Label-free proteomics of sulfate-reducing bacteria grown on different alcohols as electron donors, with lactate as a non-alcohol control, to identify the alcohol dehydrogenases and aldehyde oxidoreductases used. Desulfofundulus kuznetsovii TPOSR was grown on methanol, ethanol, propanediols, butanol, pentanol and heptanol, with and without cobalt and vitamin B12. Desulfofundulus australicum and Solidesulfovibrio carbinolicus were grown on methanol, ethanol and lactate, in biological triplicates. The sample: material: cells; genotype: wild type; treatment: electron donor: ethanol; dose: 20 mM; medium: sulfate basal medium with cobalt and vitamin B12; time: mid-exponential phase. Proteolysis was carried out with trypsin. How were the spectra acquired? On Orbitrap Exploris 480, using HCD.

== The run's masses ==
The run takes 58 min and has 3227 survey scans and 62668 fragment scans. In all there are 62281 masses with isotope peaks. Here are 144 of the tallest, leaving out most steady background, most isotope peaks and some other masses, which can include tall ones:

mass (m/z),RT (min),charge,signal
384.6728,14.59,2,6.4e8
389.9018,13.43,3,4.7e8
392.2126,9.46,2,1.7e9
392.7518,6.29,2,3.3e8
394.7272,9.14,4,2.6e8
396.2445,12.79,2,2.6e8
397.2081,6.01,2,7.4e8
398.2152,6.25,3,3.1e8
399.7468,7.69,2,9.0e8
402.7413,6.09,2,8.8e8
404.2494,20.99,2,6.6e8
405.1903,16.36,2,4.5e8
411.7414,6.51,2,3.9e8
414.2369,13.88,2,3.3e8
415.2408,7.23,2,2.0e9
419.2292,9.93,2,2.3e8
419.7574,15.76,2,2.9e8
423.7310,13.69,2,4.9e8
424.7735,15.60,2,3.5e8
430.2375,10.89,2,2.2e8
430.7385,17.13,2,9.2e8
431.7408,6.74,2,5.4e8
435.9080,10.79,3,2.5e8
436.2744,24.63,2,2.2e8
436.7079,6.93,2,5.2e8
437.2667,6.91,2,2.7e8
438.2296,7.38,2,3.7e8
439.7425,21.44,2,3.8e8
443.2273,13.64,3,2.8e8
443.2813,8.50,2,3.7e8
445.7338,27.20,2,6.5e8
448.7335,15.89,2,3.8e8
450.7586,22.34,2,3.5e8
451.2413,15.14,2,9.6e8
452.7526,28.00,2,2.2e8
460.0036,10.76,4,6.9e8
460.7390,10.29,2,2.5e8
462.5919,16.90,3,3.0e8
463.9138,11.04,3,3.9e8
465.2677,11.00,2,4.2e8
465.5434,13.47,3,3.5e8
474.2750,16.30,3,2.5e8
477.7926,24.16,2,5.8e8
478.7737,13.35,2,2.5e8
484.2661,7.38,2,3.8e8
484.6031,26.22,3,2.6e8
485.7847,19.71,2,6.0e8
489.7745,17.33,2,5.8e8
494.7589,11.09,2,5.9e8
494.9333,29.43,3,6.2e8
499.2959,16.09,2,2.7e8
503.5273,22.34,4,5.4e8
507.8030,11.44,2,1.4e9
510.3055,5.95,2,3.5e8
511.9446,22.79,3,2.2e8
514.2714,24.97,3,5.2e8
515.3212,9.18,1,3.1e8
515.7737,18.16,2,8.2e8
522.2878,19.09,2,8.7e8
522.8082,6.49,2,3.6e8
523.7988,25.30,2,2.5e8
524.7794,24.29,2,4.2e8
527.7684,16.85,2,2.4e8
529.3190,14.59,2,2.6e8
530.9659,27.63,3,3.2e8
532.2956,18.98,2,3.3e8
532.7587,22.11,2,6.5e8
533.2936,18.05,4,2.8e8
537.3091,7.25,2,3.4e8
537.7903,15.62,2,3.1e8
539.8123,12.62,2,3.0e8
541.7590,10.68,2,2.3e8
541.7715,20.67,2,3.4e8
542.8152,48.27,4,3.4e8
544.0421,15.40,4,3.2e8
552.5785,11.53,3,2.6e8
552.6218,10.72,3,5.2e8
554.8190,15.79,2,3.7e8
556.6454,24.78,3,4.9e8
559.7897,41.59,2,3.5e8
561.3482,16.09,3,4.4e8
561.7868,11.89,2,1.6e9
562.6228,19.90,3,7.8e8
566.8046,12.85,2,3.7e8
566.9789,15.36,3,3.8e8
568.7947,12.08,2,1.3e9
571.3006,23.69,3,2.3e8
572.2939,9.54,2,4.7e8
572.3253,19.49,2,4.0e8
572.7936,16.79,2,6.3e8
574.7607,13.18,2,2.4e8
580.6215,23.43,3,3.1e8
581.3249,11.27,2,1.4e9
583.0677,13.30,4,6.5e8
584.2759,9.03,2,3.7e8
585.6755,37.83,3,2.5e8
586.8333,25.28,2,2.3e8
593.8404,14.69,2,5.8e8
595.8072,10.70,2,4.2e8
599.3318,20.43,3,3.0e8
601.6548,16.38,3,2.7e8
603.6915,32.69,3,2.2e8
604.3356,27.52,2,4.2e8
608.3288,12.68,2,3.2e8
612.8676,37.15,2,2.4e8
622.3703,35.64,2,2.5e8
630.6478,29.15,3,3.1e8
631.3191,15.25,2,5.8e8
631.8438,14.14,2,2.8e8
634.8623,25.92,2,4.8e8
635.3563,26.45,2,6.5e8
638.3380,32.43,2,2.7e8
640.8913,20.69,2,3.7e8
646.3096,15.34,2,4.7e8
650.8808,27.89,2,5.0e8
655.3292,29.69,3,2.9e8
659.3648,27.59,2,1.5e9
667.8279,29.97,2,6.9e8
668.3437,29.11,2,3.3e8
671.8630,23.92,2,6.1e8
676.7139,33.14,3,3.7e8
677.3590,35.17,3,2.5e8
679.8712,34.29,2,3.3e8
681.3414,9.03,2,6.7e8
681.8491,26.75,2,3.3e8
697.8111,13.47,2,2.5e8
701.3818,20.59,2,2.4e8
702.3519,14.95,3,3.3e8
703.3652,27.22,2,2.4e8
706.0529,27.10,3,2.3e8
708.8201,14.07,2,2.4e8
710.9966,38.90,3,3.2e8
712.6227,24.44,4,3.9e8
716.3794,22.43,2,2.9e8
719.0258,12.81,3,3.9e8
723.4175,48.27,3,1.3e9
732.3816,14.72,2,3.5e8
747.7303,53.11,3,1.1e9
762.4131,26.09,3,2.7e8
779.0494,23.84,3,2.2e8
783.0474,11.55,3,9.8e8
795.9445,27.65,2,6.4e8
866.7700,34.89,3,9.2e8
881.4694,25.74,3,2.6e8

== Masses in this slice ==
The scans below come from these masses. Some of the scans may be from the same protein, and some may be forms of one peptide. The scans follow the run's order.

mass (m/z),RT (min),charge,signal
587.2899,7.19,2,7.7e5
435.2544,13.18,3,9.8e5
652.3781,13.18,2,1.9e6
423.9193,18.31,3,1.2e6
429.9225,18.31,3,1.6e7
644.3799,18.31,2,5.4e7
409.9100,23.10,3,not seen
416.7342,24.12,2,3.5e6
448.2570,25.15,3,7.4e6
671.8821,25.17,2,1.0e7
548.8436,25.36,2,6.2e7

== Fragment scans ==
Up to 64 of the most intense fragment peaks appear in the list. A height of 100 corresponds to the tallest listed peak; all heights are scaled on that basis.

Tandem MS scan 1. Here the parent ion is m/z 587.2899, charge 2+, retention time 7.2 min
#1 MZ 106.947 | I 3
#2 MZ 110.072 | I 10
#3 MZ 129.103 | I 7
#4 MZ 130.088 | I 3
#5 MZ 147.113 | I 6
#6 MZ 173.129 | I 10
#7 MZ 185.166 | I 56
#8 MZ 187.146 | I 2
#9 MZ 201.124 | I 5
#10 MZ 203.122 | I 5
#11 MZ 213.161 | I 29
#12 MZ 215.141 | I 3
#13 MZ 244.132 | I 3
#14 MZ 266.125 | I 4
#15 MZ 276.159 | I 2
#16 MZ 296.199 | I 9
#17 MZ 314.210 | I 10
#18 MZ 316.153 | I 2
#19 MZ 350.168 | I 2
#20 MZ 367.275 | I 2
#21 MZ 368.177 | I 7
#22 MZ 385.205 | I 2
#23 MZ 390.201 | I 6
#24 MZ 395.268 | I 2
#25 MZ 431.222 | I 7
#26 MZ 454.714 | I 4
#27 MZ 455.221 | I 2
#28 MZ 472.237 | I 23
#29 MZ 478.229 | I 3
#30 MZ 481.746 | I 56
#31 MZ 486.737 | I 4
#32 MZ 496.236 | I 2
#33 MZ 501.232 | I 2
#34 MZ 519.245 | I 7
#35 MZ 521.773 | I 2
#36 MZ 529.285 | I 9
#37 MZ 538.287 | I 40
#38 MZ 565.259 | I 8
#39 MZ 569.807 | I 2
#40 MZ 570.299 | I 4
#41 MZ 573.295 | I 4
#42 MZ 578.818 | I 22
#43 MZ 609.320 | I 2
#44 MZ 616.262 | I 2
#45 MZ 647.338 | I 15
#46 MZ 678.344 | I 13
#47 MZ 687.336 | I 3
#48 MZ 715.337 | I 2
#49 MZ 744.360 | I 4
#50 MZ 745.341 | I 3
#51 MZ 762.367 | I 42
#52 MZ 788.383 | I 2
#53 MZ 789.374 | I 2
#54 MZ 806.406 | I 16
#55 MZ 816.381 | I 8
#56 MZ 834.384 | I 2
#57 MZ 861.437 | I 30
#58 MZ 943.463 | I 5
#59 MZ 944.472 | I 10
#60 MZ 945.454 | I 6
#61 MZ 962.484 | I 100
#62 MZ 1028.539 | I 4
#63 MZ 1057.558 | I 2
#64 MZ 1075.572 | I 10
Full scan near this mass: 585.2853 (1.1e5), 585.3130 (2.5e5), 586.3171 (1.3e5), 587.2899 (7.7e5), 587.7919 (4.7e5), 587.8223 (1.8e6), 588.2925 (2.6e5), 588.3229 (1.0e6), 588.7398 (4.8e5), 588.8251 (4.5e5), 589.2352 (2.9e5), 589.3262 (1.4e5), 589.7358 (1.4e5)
Peptide: MVHQLSSTRD (0.99)
From: Acyl-CoA dehydrogenase (C3Y92_01775, A0A4P6HGH3, Solidesulfovibrio carbinolicus)
Fragment ions: {"478.229": "y4", "565.259": "y5", "678.344": "y6", "806.406": "y7", "943.463": "y8", "472.237": "y8^2", "521.773": "y9^2", "368.177": "b3", "496.236": "b4", "609.320": "b5", "789.374": "y7-17", "350.168": "b3-18", "203.122": "a2", "110.072": "imm H"}

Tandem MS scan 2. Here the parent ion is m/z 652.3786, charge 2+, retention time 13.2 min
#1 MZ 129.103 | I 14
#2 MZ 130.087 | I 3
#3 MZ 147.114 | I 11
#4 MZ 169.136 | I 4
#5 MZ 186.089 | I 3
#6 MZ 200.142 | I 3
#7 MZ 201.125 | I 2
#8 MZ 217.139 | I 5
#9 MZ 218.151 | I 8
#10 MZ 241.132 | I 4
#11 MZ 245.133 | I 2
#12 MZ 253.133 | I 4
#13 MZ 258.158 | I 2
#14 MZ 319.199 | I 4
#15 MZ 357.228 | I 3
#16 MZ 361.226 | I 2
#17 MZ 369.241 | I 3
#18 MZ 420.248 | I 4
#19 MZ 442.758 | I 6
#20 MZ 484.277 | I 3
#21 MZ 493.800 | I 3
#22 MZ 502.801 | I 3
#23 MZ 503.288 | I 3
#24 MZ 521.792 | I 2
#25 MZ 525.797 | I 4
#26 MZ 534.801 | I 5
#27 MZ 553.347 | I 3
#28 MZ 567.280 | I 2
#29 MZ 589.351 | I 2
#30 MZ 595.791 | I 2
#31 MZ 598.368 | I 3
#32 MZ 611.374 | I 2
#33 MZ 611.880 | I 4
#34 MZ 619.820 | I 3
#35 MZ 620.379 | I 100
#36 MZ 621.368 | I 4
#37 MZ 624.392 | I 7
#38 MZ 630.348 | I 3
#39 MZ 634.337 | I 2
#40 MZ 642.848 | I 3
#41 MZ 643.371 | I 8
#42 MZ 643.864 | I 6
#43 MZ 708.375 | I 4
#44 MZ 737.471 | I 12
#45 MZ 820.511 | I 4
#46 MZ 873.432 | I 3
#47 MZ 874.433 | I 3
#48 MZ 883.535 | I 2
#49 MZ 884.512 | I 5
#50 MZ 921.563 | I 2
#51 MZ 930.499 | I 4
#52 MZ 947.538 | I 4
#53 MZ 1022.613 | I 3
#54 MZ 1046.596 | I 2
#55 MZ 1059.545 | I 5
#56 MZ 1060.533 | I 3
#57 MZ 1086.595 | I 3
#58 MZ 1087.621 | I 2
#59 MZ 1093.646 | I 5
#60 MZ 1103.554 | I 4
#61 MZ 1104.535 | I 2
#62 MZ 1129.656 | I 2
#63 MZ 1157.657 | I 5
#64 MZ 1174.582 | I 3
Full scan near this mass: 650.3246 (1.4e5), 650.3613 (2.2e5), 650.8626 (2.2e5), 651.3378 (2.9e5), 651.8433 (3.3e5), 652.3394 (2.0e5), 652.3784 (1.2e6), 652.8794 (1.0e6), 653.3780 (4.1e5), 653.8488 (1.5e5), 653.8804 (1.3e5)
Peptide: TRVPVALM[Oxidation]TTAK (0.99)
From: Acyl-CoA dehydrogenase (C3Y92_01775, A0A4P6HGH3, Solidesulfovibrio carbinolicus)
Fragment ions: {"147.114": "y1", "218.151": "y2", "319.199": "y3", "420.248": "y4", "567.280": "y5", "947.538": "y9", "1046.596": "y10", "258.158": "b2", "357.228": "b3", "553.347": "b5", "624.392": "b6", "737.471": "b7", "369.241": "b7^2", "884.512": "b8", "442.758": "b8^2", "1086.595": "b10", "1157.657": "b11", "129.103": "y1-18", "130.087": "y1-17", "200.142": "y2-18", "201.125": "y2-17", "503.288": "y5-64", "883.535": "y9-64", "930.499": "y9-17", "241.132": "b2-17", "820.511": "b8-64", "921.563": "b9-64", "484.277": "b9-18^2", "1022.613": "b10-64", "534.801": "b10-18^2", "1093.646": "b11-64", "620.379": "precursor-64^2", "643.371": "precursor-18^2", "643.864": "precursor-17^2"}

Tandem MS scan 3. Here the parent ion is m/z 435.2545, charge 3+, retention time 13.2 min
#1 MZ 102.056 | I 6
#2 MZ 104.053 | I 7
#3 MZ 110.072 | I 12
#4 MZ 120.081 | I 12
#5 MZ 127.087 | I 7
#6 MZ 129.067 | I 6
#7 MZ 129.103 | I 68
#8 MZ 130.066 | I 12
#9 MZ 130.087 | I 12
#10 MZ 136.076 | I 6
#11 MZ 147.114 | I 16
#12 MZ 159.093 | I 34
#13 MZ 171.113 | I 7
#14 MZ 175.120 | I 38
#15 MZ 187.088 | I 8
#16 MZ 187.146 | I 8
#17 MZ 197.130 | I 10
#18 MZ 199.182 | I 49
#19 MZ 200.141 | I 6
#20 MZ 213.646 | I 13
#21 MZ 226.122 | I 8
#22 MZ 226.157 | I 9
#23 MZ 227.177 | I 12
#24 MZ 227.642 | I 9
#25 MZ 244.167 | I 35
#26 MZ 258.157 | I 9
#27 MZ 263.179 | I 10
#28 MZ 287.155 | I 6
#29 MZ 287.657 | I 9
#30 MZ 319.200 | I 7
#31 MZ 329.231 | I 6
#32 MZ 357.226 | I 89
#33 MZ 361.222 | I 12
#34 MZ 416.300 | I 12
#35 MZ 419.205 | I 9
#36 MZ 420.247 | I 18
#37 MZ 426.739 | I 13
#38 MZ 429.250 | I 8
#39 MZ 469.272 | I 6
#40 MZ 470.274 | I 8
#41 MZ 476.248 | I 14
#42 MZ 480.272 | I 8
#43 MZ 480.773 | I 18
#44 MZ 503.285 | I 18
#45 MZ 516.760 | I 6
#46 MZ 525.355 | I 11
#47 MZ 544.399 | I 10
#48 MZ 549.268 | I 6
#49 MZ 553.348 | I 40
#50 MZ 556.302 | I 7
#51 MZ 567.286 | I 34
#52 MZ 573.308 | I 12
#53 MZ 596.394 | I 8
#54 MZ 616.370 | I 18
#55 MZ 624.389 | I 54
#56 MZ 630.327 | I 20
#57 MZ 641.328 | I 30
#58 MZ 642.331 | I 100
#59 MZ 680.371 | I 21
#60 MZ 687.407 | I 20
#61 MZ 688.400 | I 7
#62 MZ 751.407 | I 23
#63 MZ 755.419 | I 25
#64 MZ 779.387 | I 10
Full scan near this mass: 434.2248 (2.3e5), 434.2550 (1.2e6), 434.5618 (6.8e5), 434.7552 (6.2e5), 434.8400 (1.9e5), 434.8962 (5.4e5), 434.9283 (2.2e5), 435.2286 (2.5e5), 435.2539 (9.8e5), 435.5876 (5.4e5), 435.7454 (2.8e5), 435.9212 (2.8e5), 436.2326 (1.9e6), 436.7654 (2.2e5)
Same neutral mass as scan 2, at another charge and at about the same time. Recurring here: scan 2's b2, b3, b5, b6, y1, y3, y4 and y5.
Peptide: TRVPVALM[Oxidation]TTAK (0.99)
From: Acyl-CoA dehydrogenase (C3Y92_01775, A0A4P6HGH3, Solidesulfovibrio carbinolicus)
Fragment ions: {"147.114": "y1", "319.200": "y3", "420.247": "y4", "567.286": "y5", "680.371": "y6", "751.407": "y7", "258.157": "b2", "357.226": "b3", "227.642": "b4^2", "553.348": "b5", "624.389": "b6", "129.103": "y1-18", "130.087": "y1-17", "200.141": "y2-18", "503.285": "y5-64", "549.268": "y5-18", "616.370": "y6-64", "687.407": "y7-64", "329.231": "a3", "525.355": "a5", "596.394": "a6", "429.250": "precursor-18^3", "104.053": "imm M"}

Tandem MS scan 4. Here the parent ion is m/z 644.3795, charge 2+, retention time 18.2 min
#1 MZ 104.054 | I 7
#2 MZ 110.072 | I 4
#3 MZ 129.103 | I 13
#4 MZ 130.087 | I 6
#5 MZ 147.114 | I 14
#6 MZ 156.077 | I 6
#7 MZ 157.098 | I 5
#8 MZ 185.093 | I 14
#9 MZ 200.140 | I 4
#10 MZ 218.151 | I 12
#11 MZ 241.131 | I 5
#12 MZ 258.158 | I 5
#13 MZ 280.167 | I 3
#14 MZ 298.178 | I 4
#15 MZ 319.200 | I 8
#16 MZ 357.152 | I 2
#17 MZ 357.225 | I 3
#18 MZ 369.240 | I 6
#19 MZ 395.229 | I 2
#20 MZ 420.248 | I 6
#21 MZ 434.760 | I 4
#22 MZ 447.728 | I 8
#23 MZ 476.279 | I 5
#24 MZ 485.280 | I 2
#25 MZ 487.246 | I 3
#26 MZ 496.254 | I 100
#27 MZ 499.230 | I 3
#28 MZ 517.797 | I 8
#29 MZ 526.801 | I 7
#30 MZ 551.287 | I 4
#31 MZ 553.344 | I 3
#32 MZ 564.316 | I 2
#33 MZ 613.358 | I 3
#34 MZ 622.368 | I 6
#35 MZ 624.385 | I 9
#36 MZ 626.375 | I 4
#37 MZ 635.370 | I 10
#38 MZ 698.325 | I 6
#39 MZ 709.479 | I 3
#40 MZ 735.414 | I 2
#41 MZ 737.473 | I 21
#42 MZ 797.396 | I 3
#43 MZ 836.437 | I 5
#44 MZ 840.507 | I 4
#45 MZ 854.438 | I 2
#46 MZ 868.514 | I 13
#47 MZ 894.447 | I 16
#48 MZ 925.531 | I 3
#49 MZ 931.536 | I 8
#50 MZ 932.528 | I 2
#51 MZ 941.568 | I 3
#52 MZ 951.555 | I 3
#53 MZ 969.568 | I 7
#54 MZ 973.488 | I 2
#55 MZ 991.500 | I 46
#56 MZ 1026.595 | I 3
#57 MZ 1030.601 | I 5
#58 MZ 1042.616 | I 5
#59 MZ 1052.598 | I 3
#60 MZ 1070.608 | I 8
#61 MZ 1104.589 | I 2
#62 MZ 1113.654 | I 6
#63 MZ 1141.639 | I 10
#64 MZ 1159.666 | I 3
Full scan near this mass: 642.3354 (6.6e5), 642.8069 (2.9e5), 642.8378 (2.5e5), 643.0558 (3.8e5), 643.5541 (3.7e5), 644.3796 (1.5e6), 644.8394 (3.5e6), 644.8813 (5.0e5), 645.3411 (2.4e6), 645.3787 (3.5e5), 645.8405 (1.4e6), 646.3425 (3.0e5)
Against scan 3, the neutral mass is about 16.00 Da lighter. Recurring here: that scan's b2, b3, b5, b6, y1, y3 and y4. Moved by the same mass: scan 3's y5 to 551.287, y7 to 735.414.
Peptide: TRVPVALMTTAK (0.99)
From: Acyl-CoA dehydrogenase (C3Y92_01775, A0A4P6HGH3, Solidesulfovibrio carbinolicus)
Fragment ions: {"147.114": "y1", "218.151": "y2", "319.200": "y3", "420.248": "y4", "551.287": "y5", "735.414": "y7", "931.536": "y9", "1030.601": "y10", "258.158": "b2", "357.225": "b3", "553.344": "b5", "624.385": "b6", "737.473": "b7", "369.240": "b7^2", "868.514": "b8", "434.760": "b8^2", "969.568": "b9", "485.280": "b9^2", "1070.608": "b10", "1141.639": "b11", "129.103": "y1-18", "130.087": "y1-17", "200.140": "y2-18", "241.131": "b2-17", "951.555": "b9-18", "476.279": "b9-18^2", "1052.598": "b10-18", "526.801": "b10-18^2", "709.479": "a7", "941.568": "a9", "1042.616": "a10", "1113.654": "a11", "635.370": "precursor-18^2", "104.054": "imm M"}
Likely also present: SPIPPVAQAASGGH, charge 2, m/z 644.84; its peaks: y1 156.077, b2 185.093, b3 298.178, y4 357.152, b4 395.229, y6 499.230, y8 698.325, y9 797.396, y10 894.447, b10 932.528, y11 991.500, y12 1104.589

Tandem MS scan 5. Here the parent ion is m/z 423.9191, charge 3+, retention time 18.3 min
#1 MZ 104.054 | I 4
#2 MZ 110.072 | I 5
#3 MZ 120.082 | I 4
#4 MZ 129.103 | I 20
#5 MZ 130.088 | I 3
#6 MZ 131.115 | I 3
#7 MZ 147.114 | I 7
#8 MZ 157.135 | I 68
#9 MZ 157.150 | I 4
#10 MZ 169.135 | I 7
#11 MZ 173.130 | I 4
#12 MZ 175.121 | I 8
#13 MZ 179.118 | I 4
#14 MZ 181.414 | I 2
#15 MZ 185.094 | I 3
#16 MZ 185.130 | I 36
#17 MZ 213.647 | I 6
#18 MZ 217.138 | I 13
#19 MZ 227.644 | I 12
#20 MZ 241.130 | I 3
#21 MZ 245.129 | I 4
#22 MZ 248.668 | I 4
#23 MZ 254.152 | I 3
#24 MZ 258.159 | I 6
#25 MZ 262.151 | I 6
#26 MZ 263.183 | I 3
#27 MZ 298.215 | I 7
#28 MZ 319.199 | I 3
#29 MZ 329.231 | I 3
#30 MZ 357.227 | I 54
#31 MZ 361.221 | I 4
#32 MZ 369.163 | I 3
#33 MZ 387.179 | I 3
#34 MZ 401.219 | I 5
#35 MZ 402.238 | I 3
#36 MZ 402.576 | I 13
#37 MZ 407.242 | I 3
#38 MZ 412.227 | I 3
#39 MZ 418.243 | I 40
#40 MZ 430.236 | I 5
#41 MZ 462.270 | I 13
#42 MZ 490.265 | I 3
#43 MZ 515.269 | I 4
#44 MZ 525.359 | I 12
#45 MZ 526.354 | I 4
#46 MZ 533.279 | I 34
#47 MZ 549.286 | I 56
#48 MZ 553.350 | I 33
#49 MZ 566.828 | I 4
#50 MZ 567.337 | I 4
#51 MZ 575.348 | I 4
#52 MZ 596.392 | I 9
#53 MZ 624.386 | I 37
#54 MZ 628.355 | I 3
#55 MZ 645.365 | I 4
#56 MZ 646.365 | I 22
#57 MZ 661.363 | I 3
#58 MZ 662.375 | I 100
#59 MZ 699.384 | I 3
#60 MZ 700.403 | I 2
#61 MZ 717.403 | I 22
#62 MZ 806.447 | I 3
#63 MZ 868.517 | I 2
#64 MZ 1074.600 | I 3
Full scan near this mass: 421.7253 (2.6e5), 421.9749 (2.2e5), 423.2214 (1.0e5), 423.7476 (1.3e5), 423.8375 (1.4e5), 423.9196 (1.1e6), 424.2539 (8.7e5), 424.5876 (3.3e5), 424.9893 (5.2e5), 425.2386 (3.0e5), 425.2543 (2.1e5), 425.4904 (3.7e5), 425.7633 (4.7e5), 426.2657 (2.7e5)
Compared with scan 4, this peptide measures about 18.01 Da lighter. Shared peaks include scan 4's b2, b3, b5, b6, b8, y1 and y3. Shifted by that mass: that scan's y4 to 402.238, y5 to 533.279, y7 to 717.403.
Peptide: TRVPVALMT[Dehydrated]TAK (0.85); TRVPVALMTT[Dehydrated]AK (0.05)
From: Acyl-CoA dehydrogenase (C3Y92_01775, A0A4P6HGH3, Solidesulfovibrio carbinolicus)
Fragment ions under the best match: {"147.114": "y1", "319.199": "y3", "402.238": "y4", "533.279": "y5", "646.365": "y6", "717.403": "y7", "258.159": "b2", "357.227": "b3", "179.118": "b3^2", "227.644": "b4^2", "553.350": "b5", "624.386": "b6", "868.517": "b8", "129.103": "y1-18", "130.088": "y1-17", "515.269": "y5-18", "628.355": "y6-18", "241.130": "b2-17", "329.231": "a3", "525.359": "a5", "596.392": "a6", "418.243": "precursor-17^3", "104.054": "imm M"}

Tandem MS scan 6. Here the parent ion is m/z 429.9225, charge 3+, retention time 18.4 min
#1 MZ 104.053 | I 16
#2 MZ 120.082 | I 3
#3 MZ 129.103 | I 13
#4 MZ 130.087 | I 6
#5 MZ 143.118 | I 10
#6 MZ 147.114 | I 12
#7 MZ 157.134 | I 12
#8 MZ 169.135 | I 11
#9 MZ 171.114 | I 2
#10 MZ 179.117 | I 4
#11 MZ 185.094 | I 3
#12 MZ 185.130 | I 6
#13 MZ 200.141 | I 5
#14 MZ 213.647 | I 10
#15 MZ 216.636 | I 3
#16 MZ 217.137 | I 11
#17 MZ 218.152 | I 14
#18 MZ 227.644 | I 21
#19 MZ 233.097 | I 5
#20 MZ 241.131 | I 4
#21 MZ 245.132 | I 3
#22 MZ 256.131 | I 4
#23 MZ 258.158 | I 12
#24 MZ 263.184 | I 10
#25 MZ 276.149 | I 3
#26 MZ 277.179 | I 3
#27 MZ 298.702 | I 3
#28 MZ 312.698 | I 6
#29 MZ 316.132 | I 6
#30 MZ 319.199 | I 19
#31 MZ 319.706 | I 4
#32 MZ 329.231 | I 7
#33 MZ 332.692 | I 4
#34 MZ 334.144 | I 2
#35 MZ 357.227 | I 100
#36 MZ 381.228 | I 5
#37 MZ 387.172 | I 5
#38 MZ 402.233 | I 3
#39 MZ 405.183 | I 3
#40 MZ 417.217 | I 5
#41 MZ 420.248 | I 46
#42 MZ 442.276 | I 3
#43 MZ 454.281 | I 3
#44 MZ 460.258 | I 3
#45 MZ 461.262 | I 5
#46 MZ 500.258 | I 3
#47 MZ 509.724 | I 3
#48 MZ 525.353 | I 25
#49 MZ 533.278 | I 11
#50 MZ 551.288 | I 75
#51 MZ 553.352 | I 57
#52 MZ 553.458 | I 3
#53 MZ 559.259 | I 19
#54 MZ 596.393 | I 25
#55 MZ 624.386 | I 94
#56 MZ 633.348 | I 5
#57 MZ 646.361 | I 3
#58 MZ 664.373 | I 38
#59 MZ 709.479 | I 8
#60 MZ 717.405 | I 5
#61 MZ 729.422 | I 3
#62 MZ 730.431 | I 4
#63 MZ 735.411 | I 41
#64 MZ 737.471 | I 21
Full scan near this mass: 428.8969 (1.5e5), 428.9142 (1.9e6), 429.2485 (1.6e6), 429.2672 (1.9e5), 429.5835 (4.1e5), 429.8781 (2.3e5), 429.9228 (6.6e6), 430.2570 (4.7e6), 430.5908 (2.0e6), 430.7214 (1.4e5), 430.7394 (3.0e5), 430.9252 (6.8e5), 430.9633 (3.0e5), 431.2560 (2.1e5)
Same neutral mass as scan 4, in a different charge state and at about the same time. Shared peaks include that scan's b6, b7, y1, y2, y3, y4, y5 and y7.
Peptide: TRVPVALMTTAK (0.99)
From: Acyl-CoA dehydrogenase (C3Y92_01775, A0A4P6HGH3, Solidesulfovibrio carbinolicus)
Fragment ions: {"147.114": "y1", "218.152": "y2", "319.199": "y3", "420.248": "y4", "551.288": "y5", "276.149": "y5^2", "664.373": "y6", "332.692": "y6^2", "735.411": "y7", "258.158": "b2", "357.227": "b3", "179.117": "b3^2", "454.281": "b4", "227.644": "b4^2", "553.352": "b5", "277.179": "b5^2", "624.386": "b6", "312.698": "b6^2", "737.471": "b7", "129.103": "y1-18", "130.087": "y1-17", "200.141": "y2-18", "402.233": "y4-18", "533.278": "y5-18", "646.361": "y6-18", "717.405": "y7-18", "241.131": "b2-17", "329.231": "a3", "525.353": "a5", "596.393": "a6", "709.479": "a7", "143.118": "int. VA-28", "157.134": "int. AL-28", "171.114": "int. VA", "185.130": "int. AL", "217.137": "int. LM-28", "233.097": "int. MT", "245.132": "int. LM", "316.132": "int. MTT-18", "334.144": "int. MTT", "405.183": "int. MTTA", "417.217": "int. ALMT", "104.053": "imm M"}

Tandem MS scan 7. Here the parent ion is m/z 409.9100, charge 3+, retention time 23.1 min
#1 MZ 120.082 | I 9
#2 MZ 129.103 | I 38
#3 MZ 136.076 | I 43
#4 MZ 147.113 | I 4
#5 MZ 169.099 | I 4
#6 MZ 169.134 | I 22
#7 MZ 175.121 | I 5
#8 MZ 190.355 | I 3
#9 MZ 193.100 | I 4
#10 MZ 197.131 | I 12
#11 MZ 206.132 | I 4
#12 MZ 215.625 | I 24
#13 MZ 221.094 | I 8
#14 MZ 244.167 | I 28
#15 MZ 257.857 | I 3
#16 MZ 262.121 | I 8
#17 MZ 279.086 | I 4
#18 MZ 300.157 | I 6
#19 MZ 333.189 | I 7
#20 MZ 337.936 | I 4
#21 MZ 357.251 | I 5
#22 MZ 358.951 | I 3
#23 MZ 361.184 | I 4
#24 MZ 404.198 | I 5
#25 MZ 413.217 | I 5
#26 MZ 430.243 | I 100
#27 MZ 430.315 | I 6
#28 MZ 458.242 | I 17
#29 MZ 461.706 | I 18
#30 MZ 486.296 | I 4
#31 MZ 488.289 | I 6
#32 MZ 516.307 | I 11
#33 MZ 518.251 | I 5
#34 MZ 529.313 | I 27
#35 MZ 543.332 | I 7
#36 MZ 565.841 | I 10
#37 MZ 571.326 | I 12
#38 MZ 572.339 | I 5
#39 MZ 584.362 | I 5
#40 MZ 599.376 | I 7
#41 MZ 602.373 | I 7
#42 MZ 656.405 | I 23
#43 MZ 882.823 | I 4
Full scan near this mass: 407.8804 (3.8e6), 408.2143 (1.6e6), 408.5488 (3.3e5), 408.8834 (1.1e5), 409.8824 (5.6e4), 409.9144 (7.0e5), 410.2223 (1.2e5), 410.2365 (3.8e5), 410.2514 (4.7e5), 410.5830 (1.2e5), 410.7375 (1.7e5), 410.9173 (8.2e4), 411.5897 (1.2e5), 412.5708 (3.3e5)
Peptide: PVFNLKVPASR (0.90)
From: Acyl-CoA dehydrogenase (C3Y92_01775, A0A4P6HGH3, Solidesulfovibrio carbinolicus)
Fragment ions: {"175.121": "y1", "333.189": "y3", "430.243": "y4", "215.625": "y4^2", "529.313": "y5", "516.307": "y9^2", "565.841": "y10^2", "197.131": "b2", "458.242": "b4", "571.326": "b5", "413.217": "y4-17", "169.134": "a2", "543.332": "a5", "169.099": "int. PA", "262.121": "int. FN", "120.082": "imm F"}

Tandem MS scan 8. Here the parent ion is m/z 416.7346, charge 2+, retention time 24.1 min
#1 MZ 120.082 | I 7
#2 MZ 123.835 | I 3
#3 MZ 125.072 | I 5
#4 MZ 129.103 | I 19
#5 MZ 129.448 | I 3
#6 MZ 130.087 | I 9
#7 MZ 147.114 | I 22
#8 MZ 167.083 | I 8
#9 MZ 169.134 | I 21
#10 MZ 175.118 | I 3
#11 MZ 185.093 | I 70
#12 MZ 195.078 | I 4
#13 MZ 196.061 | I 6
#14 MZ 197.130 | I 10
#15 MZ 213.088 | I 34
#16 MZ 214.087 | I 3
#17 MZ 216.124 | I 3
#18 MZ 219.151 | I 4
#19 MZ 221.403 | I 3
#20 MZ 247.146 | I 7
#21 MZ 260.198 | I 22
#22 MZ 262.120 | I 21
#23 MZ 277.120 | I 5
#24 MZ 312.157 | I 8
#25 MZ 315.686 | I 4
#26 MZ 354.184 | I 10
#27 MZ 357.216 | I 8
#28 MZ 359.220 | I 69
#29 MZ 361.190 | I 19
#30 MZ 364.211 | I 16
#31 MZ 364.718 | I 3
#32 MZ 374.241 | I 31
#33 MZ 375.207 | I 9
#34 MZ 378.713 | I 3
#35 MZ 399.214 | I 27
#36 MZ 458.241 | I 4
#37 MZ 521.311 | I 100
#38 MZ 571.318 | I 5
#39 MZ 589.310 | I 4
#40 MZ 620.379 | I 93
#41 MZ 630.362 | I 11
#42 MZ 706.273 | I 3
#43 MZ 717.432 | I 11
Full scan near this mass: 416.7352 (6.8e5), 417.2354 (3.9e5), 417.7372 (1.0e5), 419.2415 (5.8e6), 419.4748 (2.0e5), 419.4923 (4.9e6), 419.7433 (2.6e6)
Peptide: DPVFNLK (0.99)
From: Acyl-CoA dehydrogenase (C3Y92_01775, A0A4P6HGH3, Solidesulfovibrio carbinolicus)
Fragment ions: {"147.114": "y1", "260.198": "y2", "374.241": "y3", "521.311": "y4", "620.379": "y5", "717.432": "y6", "359.220": "y6^2", "213.088": "b2", "312.157": "b3", "129.103": "y1-18", "130.087": "y1-17", "357.216": "y3-17", "195.078": "b2-18", "185.093": "a2", "169.134": "int. PV-28", "197.130": "int. PV", "219.151": "int. VF-28", "247.146": "int. VF", "262.120": "int. FN", "361.190": "int. VFN", "375.207": "int. FNL", "458.241": "int. PVFN", "120.082": "imm F"}

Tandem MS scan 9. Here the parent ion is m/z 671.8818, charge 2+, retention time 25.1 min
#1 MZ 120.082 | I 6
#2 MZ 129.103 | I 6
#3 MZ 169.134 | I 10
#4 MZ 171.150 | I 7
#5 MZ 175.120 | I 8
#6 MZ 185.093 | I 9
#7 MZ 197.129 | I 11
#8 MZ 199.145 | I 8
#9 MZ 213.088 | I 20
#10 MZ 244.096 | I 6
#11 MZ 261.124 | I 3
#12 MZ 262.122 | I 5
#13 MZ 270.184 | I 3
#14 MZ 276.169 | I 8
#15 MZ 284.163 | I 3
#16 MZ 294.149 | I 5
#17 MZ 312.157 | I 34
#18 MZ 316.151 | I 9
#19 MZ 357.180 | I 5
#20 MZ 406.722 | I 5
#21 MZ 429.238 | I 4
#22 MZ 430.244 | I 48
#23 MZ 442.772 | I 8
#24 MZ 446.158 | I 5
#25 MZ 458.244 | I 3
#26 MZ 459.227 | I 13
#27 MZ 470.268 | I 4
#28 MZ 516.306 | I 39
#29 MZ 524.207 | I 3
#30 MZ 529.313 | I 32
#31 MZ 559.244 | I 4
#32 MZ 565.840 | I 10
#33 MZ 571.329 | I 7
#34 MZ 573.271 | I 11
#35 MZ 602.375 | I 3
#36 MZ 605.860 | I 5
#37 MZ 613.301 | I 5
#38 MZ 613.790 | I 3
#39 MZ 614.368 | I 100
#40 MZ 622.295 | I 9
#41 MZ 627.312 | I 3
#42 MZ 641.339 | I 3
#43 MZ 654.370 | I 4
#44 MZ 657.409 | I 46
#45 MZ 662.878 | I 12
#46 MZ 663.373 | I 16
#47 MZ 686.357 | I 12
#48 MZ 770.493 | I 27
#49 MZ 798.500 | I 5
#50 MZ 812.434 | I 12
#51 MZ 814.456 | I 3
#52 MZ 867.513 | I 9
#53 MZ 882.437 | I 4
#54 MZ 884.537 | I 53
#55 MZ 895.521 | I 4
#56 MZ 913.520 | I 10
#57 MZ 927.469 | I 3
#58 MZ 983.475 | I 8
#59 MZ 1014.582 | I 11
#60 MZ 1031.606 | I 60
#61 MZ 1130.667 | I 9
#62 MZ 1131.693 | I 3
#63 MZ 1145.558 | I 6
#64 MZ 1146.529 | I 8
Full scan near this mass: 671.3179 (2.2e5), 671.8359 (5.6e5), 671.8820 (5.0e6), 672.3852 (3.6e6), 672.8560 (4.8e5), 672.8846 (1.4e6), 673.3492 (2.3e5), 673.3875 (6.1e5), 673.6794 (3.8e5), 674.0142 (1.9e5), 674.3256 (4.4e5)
Relative to scan 7, the neutral mass is about 115.04 Da heavier. Recurring here: scan 7's y1, y4, y5, y9^2 and y10^2. Shifted by that mass: scan 7's b4 to 573.271 (b5 here), b5 to 686.357 (b6 here).
Peptide: DPVFNLKVPASR (0.99)
From: Acyl-CoA dehydrogenase (C3Y92_01775, A0A4P6HGH3, Solidesulfovibrio carbinolicus)
Fragment ions: {"175.120": "y1", "430.244": "y4", "529.313": "y5", "657.409": "y6", "770.493": "y7", "884.537": "y8", "442.772": "y8^2", "1031.606": "y9", "516.306": "y9^2", "1130.667": "y10", "565.840": "y10^2", "614.368": "y11^2", "213.088": "b2", "312.157": "b3", "459.227": "b4", "573.271": "b5", "686.357": "b6", "814.456": "b7", "913.520": "b8", "867.513": "y8-17", "1014.582": "y9-17", "605.860": "y11-17^2", "294.149": "b3-18", "185.093": "a2", "284.163": "a3", "662.878": "precursor-18^2", "663.373": "precursor-17^2", "169.134": "int. PV-28", "197.129": "int. PV", "262.122": "int. FN", "458.244": "int. PVFN", "571.329": "int. PVFNL", "120.082": "imm F"}

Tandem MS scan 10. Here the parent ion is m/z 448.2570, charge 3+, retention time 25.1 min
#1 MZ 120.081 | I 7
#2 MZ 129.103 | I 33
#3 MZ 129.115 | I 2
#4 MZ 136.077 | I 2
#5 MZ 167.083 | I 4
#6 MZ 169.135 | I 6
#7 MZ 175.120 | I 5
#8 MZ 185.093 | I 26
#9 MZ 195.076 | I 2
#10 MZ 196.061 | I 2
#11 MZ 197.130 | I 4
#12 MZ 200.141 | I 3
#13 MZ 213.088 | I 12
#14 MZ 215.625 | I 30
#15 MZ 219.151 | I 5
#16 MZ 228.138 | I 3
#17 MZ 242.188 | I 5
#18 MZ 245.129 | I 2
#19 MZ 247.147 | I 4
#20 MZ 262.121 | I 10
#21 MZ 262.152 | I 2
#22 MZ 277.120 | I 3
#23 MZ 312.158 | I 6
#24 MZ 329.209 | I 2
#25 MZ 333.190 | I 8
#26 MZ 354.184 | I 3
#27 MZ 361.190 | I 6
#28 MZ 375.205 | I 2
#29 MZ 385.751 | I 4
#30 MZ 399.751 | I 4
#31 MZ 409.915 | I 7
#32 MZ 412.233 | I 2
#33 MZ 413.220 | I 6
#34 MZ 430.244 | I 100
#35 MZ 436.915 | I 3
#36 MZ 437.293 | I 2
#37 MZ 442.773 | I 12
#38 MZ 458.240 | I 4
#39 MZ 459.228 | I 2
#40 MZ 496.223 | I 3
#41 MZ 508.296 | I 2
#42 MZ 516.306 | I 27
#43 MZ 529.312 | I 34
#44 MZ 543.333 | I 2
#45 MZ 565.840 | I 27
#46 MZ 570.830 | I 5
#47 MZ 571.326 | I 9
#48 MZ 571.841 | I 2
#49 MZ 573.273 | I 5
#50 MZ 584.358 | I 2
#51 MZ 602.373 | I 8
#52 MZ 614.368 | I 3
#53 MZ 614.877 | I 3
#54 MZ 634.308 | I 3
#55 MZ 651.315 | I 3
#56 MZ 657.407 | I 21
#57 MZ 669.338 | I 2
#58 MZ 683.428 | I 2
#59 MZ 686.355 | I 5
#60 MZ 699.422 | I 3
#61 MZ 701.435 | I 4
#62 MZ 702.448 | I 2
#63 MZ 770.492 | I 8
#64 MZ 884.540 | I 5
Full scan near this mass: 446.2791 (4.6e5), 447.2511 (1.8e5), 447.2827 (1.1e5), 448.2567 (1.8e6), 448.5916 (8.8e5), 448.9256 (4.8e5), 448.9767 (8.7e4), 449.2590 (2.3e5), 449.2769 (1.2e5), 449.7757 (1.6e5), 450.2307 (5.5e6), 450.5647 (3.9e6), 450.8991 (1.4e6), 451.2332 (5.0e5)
Same neutral mass as scan 9, in a different charge state and at about the same time. Shared peaks include that scan's y5, y6, y7, y8, y8^2, y9^2, y10^2 and y11^2.
Peptide: DPVFNLKVPASR (0.99)
From: Acyl-CoA dehydrogenase (C3Y92_01775, A0A4P6HGH3, Solidesulfovibrio carbinolicus)
Fragment ions: {"175.120": "y1", "262.152": "y2", "333.190": "y3", "430.244": "y4", "215.625": "y4^2", "529.312": "y5", "657.407": "y6", "329.209": "y6^2", "770.492": "y7", "385.751": "y7^2", "884.540": "y8", "442.773": "y8^2", "516.306": "y9^2", "565.840": "y10^2", "614.368": "y11^2", "409.915": "y11^3", "213.088": "b2", "312.158": "b3", "459.228": "b4", "573.273": "b5", "686.355": "b6", "245.129": "y2-17", "412.233": "y4-18", "413.220": "y4-17", "195.076": "b2-18", "185.093": "a2", "169.135": "int. PV-28", "197.130": "int. PV", "200.141": "int. NL-28", "219.151": "int. VF-28", "228.138": "int. NL", "242.188": "int. LK", "247.147": "int. VF", "262.121": "int. FN", "361.190": "int. VFN", "375.205": "int. FNL", "458.240": "int. PVFN", "571.326": "int. PVFNL", "699.422": "int. PVFNLK", "120.081": "imm F", "129.115": "imm R"}

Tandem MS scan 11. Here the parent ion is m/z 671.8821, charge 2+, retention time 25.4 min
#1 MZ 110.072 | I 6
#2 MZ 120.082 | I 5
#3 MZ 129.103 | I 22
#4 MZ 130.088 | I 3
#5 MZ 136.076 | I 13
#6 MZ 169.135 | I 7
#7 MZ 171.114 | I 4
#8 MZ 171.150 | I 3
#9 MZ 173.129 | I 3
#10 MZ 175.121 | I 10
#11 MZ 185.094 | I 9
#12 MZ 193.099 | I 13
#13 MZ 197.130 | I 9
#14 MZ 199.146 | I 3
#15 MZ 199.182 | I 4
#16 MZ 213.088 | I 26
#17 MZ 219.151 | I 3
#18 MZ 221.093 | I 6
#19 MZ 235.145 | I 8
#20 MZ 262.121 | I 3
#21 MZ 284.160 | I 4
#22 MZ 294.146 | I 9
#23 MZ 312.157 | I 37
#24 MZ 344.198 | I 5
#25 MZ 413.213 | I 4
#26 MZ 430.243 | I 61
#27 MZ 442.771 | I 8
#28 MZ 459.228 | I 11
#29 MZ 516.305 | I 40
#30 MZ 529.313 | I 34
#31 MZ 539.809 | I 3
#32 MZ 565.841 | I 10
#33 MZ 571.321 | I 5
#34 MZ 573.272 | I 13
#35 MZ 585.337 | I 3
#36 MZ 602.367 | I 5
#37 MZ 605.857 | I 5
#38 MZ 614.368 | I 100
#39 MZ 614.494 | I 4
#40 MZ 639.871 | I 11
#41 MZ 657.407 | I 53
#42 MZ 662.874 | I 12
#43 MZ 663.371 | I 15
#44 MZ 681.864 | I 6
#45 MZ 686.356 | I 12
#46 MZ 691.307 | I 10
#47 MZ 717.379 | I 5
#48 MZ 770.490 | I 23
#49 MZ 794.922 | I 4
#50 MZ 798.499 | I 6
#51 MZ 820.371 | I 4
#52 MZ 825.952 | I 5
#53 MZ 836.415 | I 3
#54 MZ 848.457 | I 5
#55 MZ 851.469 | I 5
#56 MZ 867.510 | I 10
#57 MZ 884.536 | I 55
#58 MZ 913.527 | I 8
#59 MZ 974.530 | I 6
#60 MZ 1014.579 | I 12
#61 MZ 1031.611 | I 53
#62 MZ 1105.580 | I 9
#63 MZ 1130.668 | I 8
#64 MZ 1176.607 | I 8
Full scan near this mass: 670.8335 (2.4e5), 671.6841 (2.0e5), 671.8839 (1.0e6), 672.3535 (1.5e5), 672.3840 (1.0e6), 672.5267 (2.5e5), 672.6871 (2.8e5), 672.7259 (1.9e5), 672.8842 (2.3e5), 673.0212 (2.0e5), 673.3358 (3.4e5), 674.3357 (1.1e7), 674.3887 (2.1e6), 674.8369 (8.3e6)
The same neutral mass as scan 10, at another charge and at about the same time. Recurring here: that scan's y5, y6, y7, y8, y8^2, y9^2, y10^2 and y11^2.
Peptide: DPVFNLKVPASR (0.99)
From: Acyl-CoA dehydrogenase (C3Y92_01775, A0A4P6HGH3, Solidesulfovibrio carbinolicus)
Fragment ions: {"175.121": "y1", "430.243": "y4", "529.313": "y5", "657.407": "y6", "770.490": "y7", "884.536": "y8", "442.771": "y8^2", "1031.611": "y9", "516.305": "y9^2", "1130.668": "y10", "565.841": "y10^2", "614.368": "y11^2", "213.088": "b2", "312.157": "b3", "459.228": "b4", "573.272": "b5", "686.356": "b6", "913.527": "b8", "413.213": "y4-17", "867.510": "y8-17", "1014.579": "y9-17", "605.857": "y11-17^2", "294.146": "b3-18", "185.094": "a2", "284.160": "a3", "662.874": "precursor-18^2", "663.371": "precursor-17^2", "169.135": "int. PV-28", "197.130": "int. PV", "262.121": "int. FN", "344.198": "int. PVF", "120.082": "imm F"}

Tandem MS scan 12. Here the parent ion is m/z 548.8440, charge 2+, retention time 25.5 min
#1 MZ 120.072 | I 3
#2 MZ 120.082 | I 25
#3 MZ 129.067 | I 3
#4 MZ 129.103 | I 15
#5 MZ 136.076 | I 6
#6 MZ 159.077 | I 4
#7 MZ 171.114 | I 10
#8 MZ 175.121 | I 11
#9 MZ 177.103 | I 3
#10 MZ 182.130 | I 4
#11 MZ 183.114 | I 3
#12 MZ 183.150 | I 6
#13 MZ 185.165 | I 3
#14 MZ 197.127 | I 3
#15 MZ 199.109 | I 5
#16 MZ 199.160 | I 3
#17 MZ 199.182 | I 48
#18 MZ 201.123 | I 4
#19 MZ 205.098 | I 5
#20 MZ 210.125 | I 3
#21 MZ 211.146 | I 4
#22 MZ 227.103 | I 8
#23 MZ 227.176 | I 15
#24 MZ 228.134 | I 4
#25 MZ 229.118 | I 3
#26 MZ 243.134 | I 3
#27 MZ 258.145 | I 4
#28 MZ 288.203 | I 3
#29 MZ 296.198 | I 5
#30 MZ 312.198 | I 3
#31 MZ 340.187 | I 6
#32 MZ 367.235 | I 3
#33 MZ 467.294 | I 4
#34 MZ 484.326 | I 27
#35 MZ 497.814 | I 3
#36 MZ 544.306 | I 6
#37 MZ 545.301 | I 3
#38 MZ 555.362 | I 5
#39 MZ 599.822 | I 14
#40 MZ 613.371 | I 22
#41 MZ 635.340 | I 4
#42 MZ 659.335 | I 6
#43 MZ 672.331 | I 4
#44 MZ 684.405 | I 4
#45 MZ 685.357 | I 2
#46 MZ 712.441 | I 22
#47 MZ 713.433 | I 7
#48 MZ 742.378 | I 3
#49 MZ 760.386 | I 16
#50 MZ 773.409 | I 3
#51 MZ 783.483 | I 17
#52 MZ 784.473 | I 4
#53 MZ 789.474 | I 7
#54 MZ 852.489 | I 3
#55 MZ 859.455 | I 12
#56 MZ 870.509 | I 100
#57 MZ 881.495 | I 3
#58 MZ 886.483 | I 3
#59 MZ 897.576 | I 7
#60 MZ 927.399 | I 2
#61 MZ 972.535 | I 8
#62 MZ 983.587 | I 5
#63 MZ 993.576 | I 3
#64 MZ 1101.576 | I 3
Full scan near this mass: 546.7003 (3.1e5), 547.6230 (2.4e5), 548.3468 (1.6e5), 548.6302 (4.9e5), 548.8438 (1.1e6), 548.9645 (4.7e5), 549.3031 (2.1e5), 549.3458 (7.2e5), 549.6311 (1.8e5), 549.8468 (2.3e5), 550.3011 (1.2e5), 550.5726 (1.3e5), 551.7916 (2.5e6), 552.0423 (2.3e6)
Peptide: LLSAVEPVIR (0.99)
From: Acyl-CoA dehydrogenase (C3Y92_01775, A0A4P6HGH3, Solidesulfovibrio carbinolicus)
Fragment ions: {"175.121": "y1", "288.203": "y2", "484.326": "y4", "613.371": "y5", "712.441": "y6", "783.483": "y7", "870.509": "y8", "983.587": "y9", "227.176": "b2", "467.294": "y4-17", "852.489": "y8-18", "296.198": "b3-18", "367.235": "b4-18", "199.182": "a2", "159.077": "int. SA", "171.114": "int. AV", "183.114": "int. LS-18", "199.109": "int. EP-28", "201.123": "int. LS", "227.103": "int. EP", "229.118": "int. VE", "258.145": "int. SAV"}

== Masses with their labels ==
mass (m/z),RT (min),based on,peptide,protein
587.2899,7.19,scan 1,MVHQLSSTRD,Acyl-CoA dehydrogenase (A0A4P6HGH3)
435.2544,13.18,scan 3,TRVPVALM[Oxidation]TTAK,Acyl-CoA dehydrogenase (A0A4P6HGH3)
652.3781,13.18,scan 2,TRVPVALM[Oxidation]TTAK,Acyl-CoA dehydrogenase (A0A4P6HGH3)
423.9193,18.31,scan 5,TRVPVALMT[Dehydrated]TAK (site uncertain),Acyl-CoA dehydrogenase (A0A4P6HGH3)
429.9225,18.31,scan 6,TRVPVALMTTAK,Acyl-CoA dehydrogenase (A0A4P6HGH3)
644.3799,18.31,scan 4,TRVPVALMTTAK,Acyl-CoA dehydrogenase (A0A4P6HGH3)
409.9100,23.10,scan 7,PVFNLKVPASR,Acyl-CoA dehydrogenase (A0A4P6HGH3)
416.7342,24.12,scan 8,DPVFNLK,Acyl-CoA dehydrogenase (A0A4P6HGH3)
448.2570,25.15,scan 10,DPVFNLKVPASR,Acyl-CoA dehydrogenase (A0A4P6HGH3)
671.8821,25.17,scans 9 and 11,DPVFNLKVPASR,Acyl-CoA dehydrogenase (A0A4P6HGH3)
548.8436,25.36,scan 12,LLSAVEPVIR,Acyl-CoA dehydrogenase (A0A4P6HGH3)

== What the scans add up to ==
- Scans 1, 2, 3, 4, 5, 6, 7, 8, 9, 10, 11 and 12: 6 peptides of Acyl-CoA dehydrogenase (C3Y92_01775, A0A4P6HGH3, Solidesulfovibrio carbinolicus). These scans cover residues 235-255 and 284-305 of its 682 residues.